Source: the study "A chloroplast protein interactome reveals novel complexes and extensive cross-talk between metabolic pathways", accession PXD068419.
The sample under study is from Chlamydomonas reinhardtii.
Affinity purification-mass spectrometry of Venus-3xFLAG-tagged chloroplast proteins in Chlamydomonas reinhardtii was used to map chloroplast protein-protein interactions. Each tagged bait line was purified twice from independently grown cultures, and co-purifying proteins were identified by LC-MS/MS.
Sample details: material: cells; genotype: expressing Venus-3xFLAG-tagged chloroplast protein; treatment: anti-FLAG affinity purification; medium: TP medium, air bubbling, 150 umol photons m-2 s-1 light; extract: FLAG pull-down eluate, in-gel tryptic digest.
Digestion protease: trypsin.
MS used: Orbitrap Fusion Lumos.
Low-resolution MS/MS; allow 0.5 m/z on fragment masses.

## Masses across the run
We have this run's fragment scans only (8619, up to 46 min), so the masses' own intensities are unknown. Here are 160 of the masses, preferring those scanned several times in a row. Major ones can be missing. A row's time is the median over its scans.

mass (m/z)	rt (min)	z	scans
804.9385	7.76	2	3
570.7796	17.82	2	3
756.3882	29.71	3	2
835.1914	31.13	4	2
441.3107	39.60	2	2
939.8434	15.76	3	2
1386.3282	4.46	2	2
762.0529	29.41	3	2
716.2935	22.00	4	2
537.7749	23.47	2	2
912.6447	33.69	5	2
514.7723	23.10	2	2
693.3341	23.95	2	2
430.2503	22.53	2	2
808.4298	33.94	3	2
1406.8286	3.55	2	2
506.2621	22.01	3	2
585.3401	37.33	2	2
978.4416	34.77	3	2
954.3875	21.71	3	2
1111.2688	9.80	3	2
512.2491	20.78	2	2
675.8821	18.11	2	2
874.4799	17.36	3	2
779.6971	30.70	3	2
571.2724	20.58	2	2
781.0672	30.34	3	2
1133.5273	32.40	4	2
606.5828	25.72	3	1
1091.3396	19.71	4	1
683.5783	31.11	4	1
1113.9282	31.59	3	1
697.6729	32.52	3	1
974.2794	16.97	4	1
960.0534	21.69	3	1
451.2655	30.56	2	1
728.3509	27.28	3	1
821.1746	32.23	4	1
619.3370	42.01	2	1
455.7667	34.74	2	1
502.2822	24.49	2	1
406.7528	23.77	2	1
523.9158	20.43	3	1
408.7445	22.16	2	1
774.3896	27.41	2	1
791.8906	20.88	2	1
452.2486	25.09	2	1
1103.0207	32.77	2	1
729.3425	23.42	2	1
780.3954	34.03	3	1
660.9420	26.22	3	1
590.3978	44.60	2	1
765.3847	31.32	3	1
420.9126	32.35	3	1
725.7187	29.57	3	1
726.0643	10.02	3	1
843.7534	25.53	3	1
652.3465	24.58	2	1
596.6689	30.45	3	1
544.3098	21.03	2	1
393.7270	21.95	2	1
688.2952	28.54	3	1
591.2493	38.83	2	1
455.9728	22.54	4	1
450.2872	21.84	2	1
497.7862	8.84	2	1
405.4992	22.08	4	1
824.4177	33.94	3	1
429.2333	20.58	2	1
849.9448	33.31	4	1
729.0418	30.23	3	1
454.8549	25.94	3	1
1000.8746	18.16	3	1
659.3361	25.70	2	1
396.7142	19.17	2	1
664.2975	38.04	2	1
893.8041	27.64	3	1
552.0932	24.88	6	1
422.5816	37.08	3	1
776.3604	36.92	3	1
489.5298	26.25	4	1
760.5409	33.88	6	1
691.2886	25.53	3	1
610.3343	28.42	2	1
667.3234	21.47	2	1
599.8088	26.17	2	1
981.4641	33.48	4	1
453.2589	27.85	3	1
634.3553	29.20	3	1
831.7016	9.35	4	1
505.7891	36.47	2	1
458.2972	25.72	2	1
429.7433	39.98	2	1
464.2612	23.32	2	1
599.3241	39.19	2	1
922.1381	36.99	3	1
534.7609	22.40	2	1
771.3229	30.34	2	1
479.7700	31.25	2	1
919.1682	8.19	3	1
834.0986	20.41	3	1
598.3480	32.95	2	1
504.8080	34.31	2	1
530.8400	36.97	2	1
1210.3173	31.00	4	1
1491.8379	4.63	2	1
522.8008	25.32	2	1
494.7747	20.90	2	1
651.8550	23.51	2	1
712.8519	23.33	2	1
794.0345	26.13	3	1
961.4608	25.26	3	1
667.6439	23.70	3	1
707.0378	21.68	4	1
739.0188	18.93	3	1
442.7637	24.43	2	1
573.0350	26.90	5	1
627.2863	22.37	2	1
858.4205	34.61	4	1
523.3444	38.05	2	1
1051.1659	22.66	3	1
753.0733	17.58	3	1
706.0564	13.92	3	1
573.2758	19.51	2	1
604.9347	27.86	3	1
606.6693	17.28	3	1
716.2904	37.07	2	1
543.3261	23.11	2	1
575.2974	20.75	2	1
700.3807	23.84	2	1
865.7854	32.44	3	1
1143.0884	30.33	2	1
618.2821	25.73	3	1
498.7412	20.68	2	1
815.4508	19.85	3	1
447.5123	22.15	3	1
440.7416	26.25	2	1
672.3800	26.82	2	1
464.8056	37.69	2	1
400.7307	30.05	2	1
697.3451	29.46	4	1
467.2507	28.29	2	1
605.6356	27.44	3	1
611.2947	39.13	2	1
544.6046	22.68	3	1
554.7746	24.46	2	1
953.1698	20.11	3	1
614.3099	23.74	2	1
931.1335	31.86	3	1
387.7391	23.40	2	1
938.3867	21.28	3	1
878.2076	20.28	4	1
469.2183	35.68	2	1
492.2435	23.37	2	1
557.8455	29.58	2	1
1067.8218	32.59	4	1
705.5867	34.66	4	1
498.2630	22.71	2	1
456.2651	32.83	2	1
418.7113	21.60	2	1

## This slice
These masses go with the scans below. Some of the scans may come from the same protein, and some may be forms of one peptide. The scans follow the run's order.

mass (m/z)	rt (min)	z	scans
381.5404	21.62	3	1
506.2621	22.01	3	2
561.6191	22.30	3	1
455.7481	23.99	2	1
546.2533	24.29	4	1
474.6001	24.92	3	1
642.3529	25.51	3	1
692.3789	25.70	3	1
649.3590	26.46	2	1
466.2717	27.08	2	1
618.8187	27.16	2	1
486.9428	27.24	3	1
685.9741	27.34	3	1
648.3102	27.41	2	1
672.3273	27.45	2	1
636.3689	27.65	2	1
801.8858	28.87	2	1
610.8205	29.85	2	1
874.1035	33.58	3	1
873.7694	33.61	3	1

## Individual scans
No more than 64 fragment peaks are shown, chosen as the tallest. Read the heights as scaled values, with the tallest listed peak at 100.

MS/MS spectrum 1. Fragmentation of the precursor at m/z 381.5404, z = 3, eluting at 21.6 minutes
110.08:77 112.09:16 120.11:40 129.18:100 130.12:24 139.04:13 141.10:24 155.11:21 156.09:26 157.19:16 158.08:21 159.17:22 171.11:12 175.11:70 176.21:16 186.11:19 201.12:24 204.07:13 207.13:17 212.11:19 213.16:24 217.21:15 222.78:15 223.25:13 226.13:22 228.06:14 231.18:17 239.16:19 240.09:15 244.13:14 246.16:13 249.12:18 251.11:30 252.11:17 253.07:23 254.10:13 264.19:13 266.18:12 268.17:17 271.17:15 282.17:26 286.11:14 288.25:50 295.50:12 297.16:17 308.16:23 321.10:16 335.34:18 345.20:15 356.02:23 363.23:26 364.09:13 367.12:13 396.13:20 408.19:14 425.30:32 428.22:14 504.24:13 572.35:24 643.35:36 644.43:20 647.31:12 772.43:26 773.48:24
Annotated peaks: 175.11 is y1 +R, 288.25 is y2 +L, 425.30 is y3 +H, 572.35 is y4 +F, 643.35 is y5 +A, 772.43 is y6 +E, 186.11 is b2 +NA, 251.11 is b5^2+ +GKE, 428.22 is b8^2+ +AFH, 271.17 is y2-NH3, 226.13 is b3-NH3, 158.08 is a2 or y1-NH3, 286.11 is b6^2+ or b8^3+, 110.08 is imm H, 120.11 is imm F, 644.43 is y5 isotope
Proposed sequence: NAGKEAFHLR
P(correct): 0.99
Could also be: nothing close

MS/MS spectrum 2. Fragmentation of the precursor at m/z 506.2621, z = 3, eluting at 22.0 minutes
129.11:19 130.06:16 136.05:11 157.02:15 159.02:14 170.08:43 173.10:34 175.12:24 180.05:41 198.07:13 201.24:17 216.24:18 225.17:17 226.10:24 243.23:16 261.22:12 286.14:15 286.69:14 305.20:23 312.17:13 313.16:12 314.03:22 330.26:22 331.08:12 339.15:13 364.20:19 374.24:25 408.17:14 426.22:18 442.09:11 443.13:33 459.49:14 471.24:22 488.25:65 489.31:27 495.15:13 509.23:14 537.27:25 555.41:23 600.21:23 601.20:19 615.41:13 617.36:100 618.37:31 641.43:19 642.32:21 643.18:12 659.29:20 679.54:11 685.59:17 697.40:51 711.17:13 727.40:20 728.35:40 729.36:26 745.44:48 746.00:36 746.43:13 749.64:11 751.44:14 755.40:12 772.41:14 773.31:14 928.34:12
Annotated peaks: 175.12 is y1 +R, 374.24 is y3 +AQ, 488.25 is y4 +N, 617.36 is y5 +E, 745.44 is y6 +Q, 243.23 is b2 +NK, 286.69 is b5^2+ +SLE, 659.29 is b6 +S, 772.41 is b7 +L, 286.14 is y2-NH3, 471.24 is y4-NH3, 225.17 is b2-H2O, 226.10 is b2-NH3, 312.17 is b3-H2O, 426.22 is b4-NH3, 330.26 is b3 or b6^2+, 489.31 is y4 isotope, 618.37 is y5 isotope
Proposed sequence: NKSLESLQENAQR
P(correct): 0.99
Could also be: nothing close

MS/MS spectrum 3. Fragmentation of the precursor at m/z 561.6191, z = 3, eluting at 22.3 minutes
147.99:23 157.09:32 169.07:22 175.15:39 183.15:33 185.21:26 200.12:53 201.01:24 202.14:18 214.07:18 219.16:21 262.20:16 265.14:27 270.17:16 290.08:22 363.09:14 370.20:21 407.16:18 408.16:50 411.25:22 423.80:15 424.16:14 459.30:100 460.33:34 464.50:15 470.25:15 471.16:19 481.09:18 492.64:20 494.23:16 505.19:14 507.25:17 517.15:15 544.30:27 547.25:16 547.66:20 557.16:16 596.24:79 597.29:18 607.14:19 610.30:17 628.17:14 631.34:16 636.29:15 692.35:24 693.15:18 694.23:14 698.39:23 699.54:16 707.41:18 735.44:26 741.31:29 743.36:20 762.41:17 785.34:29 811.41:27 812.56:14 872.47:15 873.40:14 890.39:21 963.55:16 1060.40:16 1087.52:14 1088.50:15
Annotated peaks: 175.15 is y1 +R, 459.30 is y4 +GLN, 596.24 is y5 +H, 811.41 is y7 +SQ, 507.25 is y9^2+ +AM, 692.35 is y12^2+ +DRV, 785.34 is y14^2+ +AD, 185.21 is b2 +LA, 872.47 is b8, 1087.52 is b10 +SQ, 544.30 is b10^2+, 707.41 is y6-NH3, 157.09 is y1-H2O or a2, 460.33 is y4 isotope, 597.29 is y5 isotope, 812.56 is y7 isotope
Proposed sequence: LADDRVAMSQHGLNR
P(correct): 0.99
Could also be: nothing close

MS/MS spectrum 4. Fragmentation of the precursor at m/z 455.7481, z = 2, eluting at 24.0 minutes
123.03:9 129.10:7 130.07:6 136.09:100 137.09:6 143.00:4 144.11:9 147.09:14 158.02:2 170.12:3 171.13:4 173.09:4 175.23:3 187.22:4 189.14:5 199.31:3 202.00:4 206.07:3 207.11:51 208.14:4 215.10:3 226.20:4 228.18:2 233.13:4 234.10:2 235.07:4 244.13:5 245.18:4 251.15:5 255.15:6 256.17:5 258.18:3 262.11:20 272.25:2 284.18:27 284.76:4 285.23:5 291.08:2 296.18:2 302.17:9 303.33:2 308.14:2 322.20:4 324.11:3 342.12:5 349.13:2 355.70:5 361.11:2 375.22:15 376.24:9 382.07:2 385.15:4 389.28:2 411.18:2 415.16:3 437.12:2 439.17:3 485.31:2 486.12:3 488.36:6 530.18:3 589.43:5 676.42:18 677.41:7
Annotated peaks: 147.09 is y1 +K, 262.11 is y2 +D, 375.22 is y3 +L, 488.36 is y4 +L, 589.43 is y5 +T, 676.42 is y6 +S, 235.07 is b2 +AY, 322.20 is b3 +S, 129.10 is y1-H2O, 244.13 is y2-H2O, 207.11 is a2, 136.09 is imm Y, 677.41 is y6 isotope
Proposed sequence: AYSTLLDK
P(correct): 0.99
Could also be: nothing close

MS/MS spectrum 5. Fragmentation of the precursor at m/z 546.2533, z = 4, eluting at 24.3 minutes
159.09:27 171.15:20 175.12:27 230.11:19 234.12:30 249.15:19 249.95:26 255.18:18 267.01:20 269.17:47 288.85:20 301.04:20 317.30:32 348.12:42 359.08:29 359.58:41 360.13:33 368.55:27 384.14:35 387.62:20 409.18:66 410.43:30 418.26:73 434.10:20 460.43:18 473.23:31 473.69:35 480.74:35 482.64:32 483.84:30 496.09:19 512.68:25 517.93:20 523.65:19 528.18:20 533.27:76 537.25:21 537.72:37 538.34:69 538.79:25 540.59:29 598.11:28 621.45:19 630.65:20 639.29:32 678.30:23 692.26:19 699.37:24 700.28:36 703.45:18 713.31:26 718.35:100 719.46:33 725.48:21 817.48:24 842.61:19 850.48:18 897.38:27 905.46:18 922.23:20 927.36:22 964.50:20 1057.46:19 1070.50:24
Annotated peaks: 175.12 is y1 +R, 317.30 is y3 +AA, 159.09 is y3^2+, 418.26 is y4 +T, 533.27 is y5 +D, 718.35 is y7 +GK, 817.48 is y8 +V, 964.50 is y9 +F, 482.64 is y9^2+, 598.11 is y16^3+, 528.18 is b4, 234.12 is a2, 719.46 is y7 isotope
Proposed sequence: NFEHFNDGEQFVGKDTAAR
P(correct): 0.99
Could also be: nothing close

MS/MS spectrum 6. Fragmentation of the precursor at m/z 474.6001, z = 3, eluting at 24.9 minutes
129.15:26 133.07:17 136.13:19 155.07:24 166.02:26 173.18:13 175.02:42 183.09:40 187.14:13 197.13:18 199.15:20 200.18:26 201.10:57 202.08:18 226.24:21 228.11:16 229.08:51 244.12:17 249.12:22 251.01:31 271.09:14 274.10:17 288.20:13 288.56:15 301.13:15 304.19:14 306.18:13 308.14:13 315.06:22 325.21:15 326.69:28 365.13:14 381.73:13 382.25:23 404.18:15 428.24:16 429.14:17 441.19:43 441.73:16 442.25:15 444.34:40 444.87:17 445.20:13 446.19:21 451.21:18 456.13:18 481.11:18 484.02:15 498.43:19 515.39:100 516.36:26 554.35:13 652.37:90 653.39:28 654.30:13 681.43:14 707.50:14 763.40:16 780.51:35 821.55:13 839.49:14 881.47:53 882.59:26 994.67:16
Annotated peaks: 175.02 is y1 +R, 288.20 is y2 +L, 444.34 is y4 +GV, 515.39 is y5 +A, 652.37 is y6 +H, 326.69 is y6^2+, 780.51 is y7 +Q, 881.47 is y8 +T, 441.19 is y8^2+, 994.67 is y9 +L, 554.35 is y10^2+ +L, 200.18 is b2 +AQ, 315.06 is b3 +D, 428.24 is b4 +L, 763.40 is y7-NH3, 183.09 is b2-NH3, 516.36 is y5 isotope, 653.39 is y6 isotope, 882.59 is y8 isotope
Proposed sequence: AQDLLTQHAGVLR
P(correct): 0.99
Could also be: nothing close

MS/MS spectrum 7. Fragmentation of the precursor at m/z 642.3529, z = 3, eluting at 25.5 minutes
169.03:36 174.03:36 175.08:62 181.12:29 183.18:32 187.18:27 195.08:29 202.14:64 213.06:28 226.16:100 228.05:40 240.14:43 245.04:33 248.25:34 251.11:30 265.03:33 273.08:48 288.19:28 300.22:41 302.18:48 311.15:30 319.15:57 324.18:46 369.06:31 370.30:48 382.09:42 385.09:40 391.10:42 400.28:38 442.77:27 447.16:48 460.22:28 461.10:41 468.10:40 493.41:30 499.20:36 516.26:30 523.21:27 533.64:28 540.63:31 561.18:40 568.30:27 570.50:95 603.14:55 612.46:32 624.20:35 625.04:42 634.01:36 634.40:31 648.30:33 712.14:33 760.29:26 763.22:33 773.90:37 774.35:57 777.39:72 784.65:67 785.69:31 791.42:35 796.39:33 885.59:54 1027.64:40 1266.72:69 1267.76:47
Annotated peaks: 400.28 is y3 +RPK, 499.20 is y4 +V, 570.50 is y5 +A, 784.65 is y7 +VD, 885.59 is y8 +T, 1027.64 is y10 +AA, 1266.72 is y13 +PAA, 634.01 is y13^2+, 777.39 is y16^2+ +STV, 202.14 is b2 +NS, 273.08 is b3 +A, 226.16 is y2-H2O, 174.03 is a2, 245.04 is a3, 785.69 is y7 isotope, 1267.76 is y13 isotope
Proposed sequence: NSAVSTVPAAAATVDAVRPK
P(correct): 0.95
Could also be: nothing close

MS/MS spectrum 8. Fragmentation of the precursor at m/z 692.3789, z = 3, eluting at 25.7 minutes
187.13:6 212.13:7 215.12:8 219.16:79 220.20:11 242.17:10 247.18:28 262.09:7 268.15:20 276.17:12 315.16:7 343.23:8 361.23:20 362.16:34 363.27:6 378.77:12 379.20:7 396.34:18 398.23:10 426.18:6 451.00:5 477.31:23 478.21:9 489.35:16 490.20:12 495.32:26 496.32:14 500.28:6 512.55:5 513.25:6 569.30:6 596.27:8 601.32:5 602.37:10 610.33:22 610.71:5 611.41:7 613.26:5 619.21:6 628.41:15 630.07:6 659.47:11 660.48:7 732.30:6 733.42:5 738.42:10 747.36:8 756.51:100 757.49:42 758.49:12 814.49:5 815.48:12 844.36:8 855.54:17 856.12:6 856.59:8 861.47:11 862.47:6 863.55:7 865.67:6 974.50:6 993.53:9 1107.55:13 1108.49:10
Annotated peaks: 262.09 is y2 +DK, 361.23 is y3 +V, 489.35 is y4 +K, 602.37 is y5 +I, 659.47 is y6 +G, 756.51 is y7 +P, 378.77 is y7^2+, 855.54 is y8 +V, 247.18 is b2 +FV, 362.16 is b3 +D, 993.53 is b8, 1107.55 is b9 +N, 343.23 is y3-H2O, 738.42 is y7-H2O, 219.16 is a2, 363.27 is b3 isotope, 757.49 is y7 isotope, 1108.49 is b9 isotope
Proposed sequence: FVDVM[Oxidation]KEQNIVPGIKVDK
P(correct): 0.99
Could also be: nothing close

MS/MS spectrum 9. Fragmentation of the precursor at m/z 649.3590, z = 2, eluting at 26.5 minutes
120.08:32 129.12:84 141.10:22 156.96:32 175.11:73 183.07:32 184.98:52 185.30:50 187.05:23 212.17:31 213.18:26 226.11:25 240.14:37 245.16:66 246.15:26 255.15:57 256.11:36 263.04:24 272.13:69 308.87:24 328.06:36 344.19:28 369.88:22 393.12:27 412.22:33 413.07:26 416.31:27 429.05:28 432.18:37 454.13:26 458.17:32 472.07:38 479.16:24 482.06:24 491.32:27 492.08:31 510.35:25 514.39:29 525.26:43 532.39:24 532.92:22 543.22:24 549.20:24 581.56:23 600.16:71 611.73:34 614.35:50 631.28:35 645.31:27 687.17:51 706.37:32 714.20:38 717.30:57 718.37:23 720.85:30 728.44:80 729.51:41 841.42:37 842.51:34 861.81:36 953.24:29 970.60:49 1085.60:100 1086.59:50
Annotated peaks: 175.11 is y1 +R, 272.13 is y2 +P, 543.22 is y5 +GTI, 614.35 is y6 +A, 728.44 is y7 +N, 841.42 is y8 +L, 970.60 is y9 +E, 1085.60 is y10 +D, 213.18 is b2 +LV, 328.06 is b3 +D, 185.30 is a2, 729.51 is y7 isotope, 1086.59 is y10 isotope
Proposed sequence: LVDELNAGTIPR
P(correct): 0.99
Could also be: nothing close

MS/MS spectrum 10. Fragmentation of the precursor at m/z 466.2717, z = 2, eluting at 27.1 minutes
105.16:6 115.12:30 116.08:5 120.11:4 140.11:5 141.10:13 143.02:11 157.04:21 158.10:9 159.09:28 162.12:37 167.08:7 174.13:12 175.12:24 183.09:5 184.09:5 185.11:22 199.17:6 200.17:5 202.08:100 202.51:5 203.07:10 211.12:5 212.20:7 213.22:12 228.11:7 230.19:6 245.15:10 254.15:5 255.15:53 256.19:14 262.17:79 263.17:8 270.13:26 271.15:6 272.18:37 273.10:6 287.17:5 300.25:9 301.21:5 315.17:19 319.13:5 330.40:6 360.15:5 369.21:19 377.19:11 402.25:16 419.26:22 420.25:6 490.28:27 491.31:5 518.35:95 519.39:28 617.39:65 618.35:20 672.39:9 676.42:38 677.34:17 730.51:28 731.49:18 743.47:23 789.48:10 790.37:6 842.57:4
Annotated peaks: 175.12 is y1 +R, 272.18 is y2 +P, 419.26 is y3 +F, 518.35 is y4 +V, 617.39 is y5 +V, 730.51 is y6 +L, 202.08 is b2 +SN, 315.17 is b3 +L, 157.04 is y1-H2O, 254.15 is y2-H2O, 255.15 is y2-NH3, 402.25 is y3-NH3, 184.09 is b2-H2O, 185.11 is b2-NH3, 174.13 is a2, 287.17 is a3, 120.11 is imm F, 420.25 is y3 isotope, 519.39 is y4 isotope, 618.35 is y5 isotope
Proposed sequence: SNLVVFPR
P(correct): 0.99
Could also be: nothing close

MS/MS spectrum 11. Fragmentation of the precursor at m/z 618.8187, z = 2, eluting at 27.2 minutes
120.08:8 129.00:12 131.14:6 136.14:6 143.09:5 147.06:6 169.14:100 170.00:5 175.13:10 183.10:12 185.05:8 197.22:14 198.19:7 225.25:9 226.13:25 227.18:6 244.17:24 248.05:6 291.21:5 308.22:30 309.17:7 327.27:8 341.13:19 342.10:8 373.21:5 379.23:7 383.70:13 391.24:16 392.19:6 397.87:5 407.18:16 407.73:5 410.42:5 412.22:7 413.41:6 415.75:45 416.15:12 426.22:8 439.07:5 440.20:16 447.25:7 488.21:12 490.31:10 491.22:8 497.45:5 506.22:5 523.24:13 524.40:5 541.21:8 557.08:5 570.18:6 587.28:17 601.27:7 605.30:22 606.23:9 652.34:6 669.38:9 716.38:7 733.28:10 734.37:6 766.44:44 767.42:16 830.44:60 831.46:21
Annotated peaks: 147.06 is y1 +K, 244.17 is y2 +P, 391.24 is y3 +M[Oxidation], 490.31 is y4 +V, 605.30 is y5 +D, 733.28 is y6 +Q, 830.44 is y7 +P, 415.75 is y7^2+, 308.22 is b3 +[Gln->pyro-Glu]-QVP, 407.18 is b4 +V, 226.13 is y2-H2O, 373.21 is y3-H2O, 587.28 is y5-H2O, 716.38 is y6-NH3, 291.21 is b3-NH3, 183.10 is a2, 379.23 is a4, 392.19 is y3 isotope, 606.23 is y5 isotope, 734.37 is y6 isotope, 831.46 is y7 isotope
Proposed sequence: [Gln->pyro-Glu]-QVPVPQDVM[Oxidation]PK
P(correct): 0.99
Could also be: nothing close

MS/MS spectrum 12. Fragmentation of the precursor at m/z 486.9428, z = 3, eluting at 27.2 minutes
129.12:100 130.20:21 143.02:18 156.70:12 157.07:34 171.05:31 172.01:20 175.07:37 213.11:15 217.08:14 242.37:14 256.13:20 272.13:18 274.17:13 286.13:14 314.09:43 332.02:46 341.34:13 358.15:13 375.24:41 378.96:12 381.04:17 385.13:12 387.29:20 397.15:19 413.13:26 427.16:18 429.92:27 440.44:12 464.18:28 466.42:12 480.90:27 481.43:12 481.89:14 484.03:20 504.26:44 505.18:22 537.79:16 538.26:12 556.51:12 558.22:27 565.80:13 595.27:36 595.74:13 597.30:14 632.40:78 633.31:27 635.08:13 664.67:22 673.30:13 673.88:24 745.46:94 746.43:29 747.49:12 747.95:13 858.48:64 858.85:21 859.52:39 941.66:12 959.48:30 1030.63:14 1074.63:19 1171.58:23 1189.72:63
Annotated peaks: 175.07 is y1 +R, 274.17 is y2 +V, 375.24 is y3 +T, 504.26 is y4 +E, 632.40 is y5 +K, 745.46 is y6 +I, 858.48 is y7 +L, 429.92 is y7^2+, 959.48 is y8 +T, 1074.63 is y9 +D, 537.79 is y9^2+, 1189.72 is y10 +D, 595.27 is y10^2+, 673.30 is y12^2+ +GV, 171.05 is b2 +LG, 385.13 is b4 +VD, 157.07 is y1-H2O, 256.13 is y2-H2O, 1171.58 is y10-H2O, 143.02 is a2, 358.15 is y3-NH3 or b7^2+, 633.31 is y5 isotope, 746.43 is y6 isotope
Proposed sequence: LGVDDTLIKETVR
P(correct): 0.99
Could also be: nothing close

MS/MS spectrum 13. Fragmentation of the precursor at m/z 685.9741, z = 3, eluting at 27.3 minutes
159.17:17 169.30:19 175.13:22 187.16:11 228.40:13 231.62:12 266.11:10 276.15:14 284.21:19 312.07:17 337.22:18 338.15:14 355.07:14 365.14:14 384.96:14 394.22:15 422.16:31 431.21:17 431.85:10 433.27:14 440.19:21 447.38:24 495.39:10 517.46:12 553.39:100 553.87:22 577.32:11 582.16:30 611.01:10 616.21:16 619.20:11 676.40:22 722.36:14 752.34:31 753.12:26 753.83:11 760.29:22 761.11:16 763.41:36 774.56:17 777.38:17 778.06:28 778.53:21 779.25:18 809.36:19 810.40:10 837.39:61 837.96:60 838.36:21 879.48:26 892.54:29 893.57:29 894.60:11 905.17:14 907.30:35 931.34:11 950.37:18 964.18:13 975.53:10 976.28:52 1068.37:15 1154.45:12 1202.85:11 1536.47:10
Annotated peaks: none
Proposed sequence: no confident match

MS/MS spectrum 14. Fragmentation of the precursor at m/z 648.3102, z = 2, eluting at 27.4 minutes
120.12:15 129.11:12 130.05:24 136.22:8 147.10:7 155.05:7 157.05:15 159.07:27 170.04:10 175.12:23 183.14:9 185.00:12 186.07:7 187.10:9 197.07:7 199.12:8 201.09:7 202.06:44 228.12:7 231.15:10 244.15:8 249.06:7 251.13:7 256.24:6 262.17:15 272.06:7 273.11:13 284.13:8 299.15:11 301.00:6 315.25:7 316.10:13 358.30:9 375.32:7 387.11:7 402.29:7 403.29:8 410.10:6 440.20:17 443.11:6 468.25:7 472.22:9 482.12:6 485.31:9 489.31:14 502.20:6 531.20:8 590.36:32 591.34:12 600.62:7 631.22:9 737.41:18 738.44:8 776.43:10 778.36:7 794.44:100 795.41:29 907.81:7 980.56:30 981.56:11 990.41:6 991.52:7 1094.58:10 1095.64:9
Annotated peaks: 175.12 is y1 +R, 262.17 is y2 +S, 375.32 is y3 +L, 489.31 is y4 +N, 590.36 is y5 +T, 737.41 is y6 +F, 794.44 is y7 +G, 980.56 is y8 +W, 1094.58 is y9 +N, 202.06 is b2 +SN, 316.10 is b3 +N, 502.20 is b4 +W, 157.05 is y1-H2O, 244.15 is y2-H2O, 358.30 is y3-NH3, 472.22 is y4-NH3, 776.43 is y7-H2O, 185.00 is b2-NH3, 299.15 is b3-NH3, 485.31 is b4-NH3, 531.20 is a5, 120.12 is imm F, 159.07 is imm W, 591.34 is y5 isotope, 738.44 is y6 isotope, 795.41 is y7 isotope, 981.56 is y8 isotope
Proposed sequence: SNNWGFTNLSR
P(correct): 0.99
Could also be: nothing close

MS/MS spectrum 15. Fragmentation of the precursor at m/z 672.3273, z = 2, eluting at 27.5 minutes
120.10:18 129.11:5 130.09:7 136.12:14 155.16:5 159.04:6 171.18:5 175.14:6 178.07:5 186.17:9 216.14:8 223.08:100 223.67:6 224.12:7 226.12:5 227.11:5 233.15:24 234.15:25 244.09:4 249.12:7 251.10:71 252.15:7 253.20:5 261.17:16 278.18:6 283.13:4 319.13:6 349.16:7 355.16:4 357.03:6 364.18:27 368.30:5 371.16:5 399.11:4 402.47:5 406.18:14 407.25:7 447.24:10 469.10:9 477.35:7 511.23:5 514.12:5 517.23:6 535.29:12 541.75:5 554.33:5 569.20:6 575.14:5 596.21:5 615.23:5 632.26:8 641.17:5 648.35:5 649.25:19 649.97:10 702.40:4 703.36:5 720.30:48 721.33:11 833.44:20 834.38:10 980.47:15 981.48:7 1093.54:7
Annotated peaks: 234.15 is y2 +SK, 349.16 is y3 +D, 406.18 is y4 +G, 535.29 is y5 +E, 649.25 is y6 +N, 720.30 is y7 +A, 833.44 is y8 +I, 980.47 is y9 +F, 251.10 is b2 +SY, 364.18 is b3 +L, 511.23 is b4 +F, 129.11 is y1-H2O, 130.09 is y1-NH3, 216.14 is y2-H2O, 517.23 is y5-H2O, 632.26 is y6-NH3, 702.40 is y7-H2O, 703.36 is y7-NH3, 233.15 is b2-H2O, 223.08 is a2, 120.10 is imm F, 136.12 is imm Y, 721.33 is y7 isotope, 834.38 is y8 isotope, 981.48 is y9 isotope
Proposed sequence: SYLFIANEGDSK
P(correct): 0.99
Could also be: nothing close

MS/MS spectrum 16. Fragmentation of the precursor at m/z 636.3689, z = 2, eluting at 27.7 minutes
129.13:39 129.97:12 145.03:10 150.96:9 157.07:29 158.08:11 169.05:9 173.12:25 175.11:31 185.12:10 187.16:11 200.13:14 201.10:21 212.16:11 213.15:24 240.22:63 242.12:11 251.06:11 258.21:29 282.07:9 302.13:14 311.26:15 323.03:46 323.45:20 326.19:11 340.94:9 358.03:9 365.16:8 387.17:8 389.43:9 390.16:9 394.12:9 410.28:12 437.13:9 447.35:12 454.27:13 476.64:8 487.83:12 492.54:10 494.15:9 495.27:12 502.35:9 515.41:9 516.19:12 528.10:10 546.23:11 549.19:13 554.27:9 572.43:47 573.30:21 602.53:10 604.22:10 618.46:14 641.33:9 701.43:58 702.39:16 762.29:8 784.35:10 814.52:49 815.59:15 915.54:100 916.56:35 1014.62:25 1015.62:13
Annotated peaks: 175.11 is y1 +R, 387.17 is y3 +LV, 515.41 is y4 +Q, 572.43 is y5 +G, 701.43 is y6 +E, 814.52 is y7 +L, 915.54 is y8 +T, 1014.62 is y9 +V, 157.07 is b2 +GV, 258.21 is b3 +T, 240.22 is b3-H2O, 129.13 is a2, 573.30 is y5 isotope, 702.39 is y6 isotope, 815.59 is y7 isotope, 916.56 is y8 isotope, 1015.62 is y9 isotope
Proposed sequence: GVTVTLEGQLVR
P(correct): 0.99
Could also be: nothing close

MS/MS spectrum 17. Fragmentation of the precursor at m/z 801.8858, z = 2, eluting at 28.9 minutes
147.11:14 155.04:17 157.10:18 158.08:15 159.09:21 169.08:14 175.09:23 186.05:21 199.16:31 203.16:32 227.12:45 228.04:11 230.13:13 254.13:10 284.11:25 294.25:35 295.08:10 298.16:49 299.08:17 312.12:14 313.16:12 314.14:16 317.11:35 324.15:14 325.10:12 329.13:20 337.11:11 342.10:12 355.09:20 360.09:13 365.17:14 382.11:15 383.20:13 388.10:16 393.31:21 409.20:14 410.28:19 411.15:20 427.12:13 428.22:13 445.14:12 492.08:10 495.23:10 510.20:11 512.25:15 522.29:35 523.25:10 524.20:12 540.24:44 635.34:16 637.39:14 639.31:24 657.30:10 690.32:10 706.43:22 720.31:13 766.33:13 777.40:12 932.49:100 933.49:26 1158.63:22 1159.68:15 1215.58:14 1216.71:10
Annotated peaks: 147.11 is y1 +K, 294.25 is y2 +F, 393.31 is y3 +V, 522.29 is y4 +E, 635.34 is y5 +L, 706.43 is y6 +A, 932.49 is y8 +PE, 1158.63 is y10 +PE, 1215.58 is y11 +G, 203.16 is b2 +SD, 317.11 is b3 +N, 388.10 is b4 +A, 445.14 is b5 +G, 427.12 is b5-H2O, 524.20 is b6-H2O, 175.09 is a2, 360.09 is a4, 523.25 is y4 isotope, 933.49 is y8 isotope, 1159.68 is y10 isotope, 1216.71 is y11 isotope
Proposed sequence: SDNAGPEPEALEVFK
P(correct): 0.99
Could also be: nothing close

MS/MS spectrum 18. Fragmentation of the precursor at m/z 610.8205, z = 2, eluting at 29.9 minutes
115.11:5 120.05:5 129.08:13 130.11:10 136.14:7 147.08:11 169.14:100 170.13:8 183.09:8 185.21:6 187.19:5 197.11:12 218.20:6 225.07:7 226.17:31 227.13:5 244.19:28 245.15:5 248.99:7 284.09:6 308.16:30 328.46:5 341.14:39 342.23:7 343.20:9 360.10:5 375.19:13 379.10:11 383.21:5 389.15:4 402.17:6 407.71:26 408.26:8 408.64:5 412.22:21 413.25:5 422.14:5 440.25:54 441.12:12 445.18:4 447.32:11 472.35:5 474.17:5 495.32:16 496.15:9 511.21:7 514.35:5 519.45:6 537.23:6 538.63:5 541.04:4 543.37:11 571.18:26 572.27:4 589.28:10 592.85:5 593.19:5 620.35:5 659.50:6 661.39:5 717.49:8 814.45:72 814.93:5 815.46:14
Against scan 11, the neutral mass is about 16.00 Da lighter. Recurring here: scan 11's b3, y1 and y2. Shifted by that mass, divided by the ion's charge: scan 11's y3 to 375.19, y5 to 589.28, y7 to 814.45, y7^2+ to 407.71.
Annotated peaks: 147.08 is y1 +K, 244.19 is y2 +P, 375.19 is y3 +M, 589.28 is y5 +DV, 814.45 is y7 +PQ, 407.71 is y7^2+, 308.16 is b3 +[Gln->pyro-Glu]-QVP, 129.08 is y1-H2O, 226.17 is y2-H2O, 389.15 is b4-H2O, 183.09 is a2
Proposed sequence: [Gln->pyro-Glu]-QVPVPQDVMPK
P(correct): 0.99
Could also be: nothing close

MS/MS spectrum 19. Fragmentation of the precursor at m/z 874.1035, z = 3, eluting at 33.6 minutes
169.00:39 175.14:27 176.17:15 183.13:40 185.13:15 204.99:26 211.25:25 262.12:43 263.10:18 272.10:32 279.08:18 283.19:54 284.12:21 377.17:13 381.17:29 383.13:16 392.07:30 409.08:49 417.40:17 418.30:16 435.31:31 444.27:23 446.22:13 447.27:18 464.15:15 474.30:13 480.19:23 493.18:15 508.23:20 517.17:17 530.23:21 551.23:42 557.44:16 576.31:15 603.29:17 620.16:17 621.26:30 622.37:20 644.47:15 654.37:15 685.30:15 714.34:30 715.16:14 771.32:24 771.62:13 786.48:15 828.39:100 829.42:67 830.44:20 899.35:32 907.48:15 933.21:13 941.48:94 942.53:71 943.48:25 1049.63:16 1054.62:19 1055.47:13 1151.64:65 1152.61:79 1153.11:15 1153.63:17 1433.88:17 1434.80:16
Annotated peaks: 175.14 is y1 +R, 551.23 is y4 +VYN, 714.34 is y5 +Y, 771.32 is y6 +G, 828.39 is y7 +G, 941.48 is y8 +L, 1054.62 is y9 +I, 1151.64 is y10 +P, 576.31 is y10^2+, 204.99 is b2 +M[Oxidation]G, 262.12 is b3 +G, 409.08 is b4 +F, 508.23 is b5 +V, 621.26 is b6 +L, 899.35 is b8 +YD, 272.10 is y2-NH3, 603.29 is b6-H2O, 381.17 is a4, 480.19 is a5, 715.16 is y5 isotope, 829.42 is y7 isotope, 942.53 is y8 isotope, 1055.47 is y9 isotope
Proposed sequence: M[Oxidation]GGFVLYDVSTPANPILGGYVYNR selected as M+1
P(correct): 0.99
Could also be: nothing close

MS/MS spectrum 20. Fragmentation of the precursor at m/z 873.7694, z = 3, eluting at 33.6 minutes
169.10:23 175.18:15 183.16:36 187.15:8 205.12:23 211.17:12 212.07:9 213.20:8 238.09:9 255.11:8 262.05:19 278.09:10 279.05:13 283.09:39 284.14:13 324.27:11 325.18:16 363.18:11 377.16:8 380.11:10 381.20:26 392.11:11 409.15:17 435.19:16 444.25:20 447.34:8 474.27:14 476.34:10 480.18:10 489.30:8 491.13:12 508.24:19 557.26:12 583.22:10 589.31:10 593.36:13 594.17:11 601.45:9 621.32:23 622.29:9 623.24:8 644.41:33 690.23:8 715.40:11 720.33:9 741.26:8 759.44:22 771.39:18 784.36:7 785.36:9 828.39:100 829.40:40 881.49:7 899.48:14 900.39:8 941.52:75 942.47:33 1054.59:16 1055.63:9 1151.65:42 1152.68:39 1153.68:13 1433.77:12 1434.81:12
Annotated peaks: 175.18 is y1 +R, 771.39 is y6, 828.39 is y7 +G, 941.52 is y8 +L, 1054.59 is y9 +I, 1151.65 is y10 +P, 1433.77 is y13 +PAN, 205.12 is b2 +M[Oxidation]G, 262.05 is b3 +G, 409.15 is b4 +F, 508.24 is b5 +V, 621.32 is b6 +L, 784.36 is b7 +Y, 899.48 is b8 +D, 435.19 is y3-NH3, 377.16 is y6-H2O^2+, 187.15 is b2-H2O, 881.49 is b8-H2O, 381.20 is a4, 593.36 is a6, 622.29 is b6 isotope, 829.40 is y7 isotope, 900.39 is b8 isotope, 942.47 is y8 isotope, 1055.63 is y9 isotope, 1434.81 is y13 isotope
Proposed sequence: M[Oxidation]GGFVLYDVSTPANPILGGYVYNR
P(correct): 0.99
Could also be: nothing close

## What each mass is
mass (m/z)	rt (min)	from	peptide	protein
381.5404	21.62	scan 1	NAGKEAFHLR	Uncharacterized protein (A8IZK3)
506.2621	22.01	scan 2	NKSLESLQENAQR	60S ribosomal protein L13 (A8IUV7)
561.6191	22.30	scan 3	LADDRVAMSQHGLNR	Large ribosomal subunit protein uL6 alpha-beta domain-containing protein (A8J503)
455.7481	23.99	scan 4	AYSTLLDK	Choice-of-anchor I domain-containing protein (A8JGF3)
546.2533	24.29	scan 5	NFEHFNDGEQFVGKDTAAR	phosphoenolpyruvate carboxykinase (ATP) (A8J0N7)
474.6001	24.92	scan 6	AQDLLTQHAGVLR	Heterogeneous nuclear ribonucleoprotein Q acidic domain-containing protein (A0A2K3DAA3)
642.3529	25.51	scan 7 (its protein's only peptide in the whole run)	NSAVSTVPAAAATVDAVRPK	Uncharacterized protein (A0A2K3DXZ3) (rests on one peptide)
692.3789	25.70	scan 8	FVDVM[Oxidation]KEQNIVPGIKVDK	ALDCHL
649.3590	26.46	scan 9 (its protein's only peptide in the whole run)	LVDELNAGTIPR	TIM (rests on one peptide)
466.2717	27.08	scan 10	SNLVVFPR	60S ribosomal protein L13 (A8IUV7)
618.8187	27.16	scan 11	[Gln->pyro-Glu]-QVPVPQDVM[Oxidation]PK	Uncharacterized protein (A8IHY1)
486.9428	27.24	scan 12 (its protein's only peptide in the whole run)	LGVDDTLIKETVR	NAD(P)-binding domain-containing protein (A0A2K3DPM9) (rests on one peptide)
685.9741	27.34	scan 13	no label	-
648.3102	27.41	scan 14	SNNWGFTNLSR	Uncharacterized protein (A8IZK3)
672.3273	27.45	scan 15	SYLFIANEGDSK	Choice-of-anchor I domain-containing protein (A8JGF3)
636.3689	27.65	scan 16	GVTVTLEGQLVR	Large ribosomal subunit protein uL6 alpha-beta domain-containing protein (A8J503)
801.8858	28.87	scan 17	SDNAGPEPEALEVFK	Choice-of-anchor I domain-containing protein (A8JGF3)
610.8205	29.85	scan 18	[Gln->pyro-Glu]-QVPVPQDVMPK	Uncharacterized protein (A8IHY1)
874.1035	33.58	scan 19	M[Oxidation]GGFVLYDVSTPANPILGGYVYNR selected as M+1	Choice-of-anchor I domain-containing protein (A8JGF3)
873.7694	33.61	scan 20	M[Oxidation]GGFVLYDVSTPANPILGGYVYNR	Choice-of-anchor I domain-containing protein (A8JGF3)

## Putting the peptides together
- Scans 1 and 14: 2 peptides of Uncharacterized protein (CHLRE_09g388200v5, A8IZK3). These scans cover residues 79-88 and 168-178 of its 230 residues.
- Scans 2 and 10: 2 peptides of 60S ribosomal protein L13 (CHLRE_14g630100v5, A8IUV7). These scans cover residues 103-115 and 121-128 of its 218 residues.
- Scans 3 and 16: 2 peptides of Large ribosomal subunit protein uL6 alpha-beta domain-containing protein (CHLRE_09g415950v5, A8J503). These scans cover residues 39-50 and 80-94 of its 207 residues.
- Scans 4, 15, 17, 19 and 20: 4 peptides of Choice-of-anchor I domain-containing protein (CHLRE_08g359300v5, A8JGF3). These scans cover residues 252-259, 364-375, 489-503 and 517-540 of its 594 residues.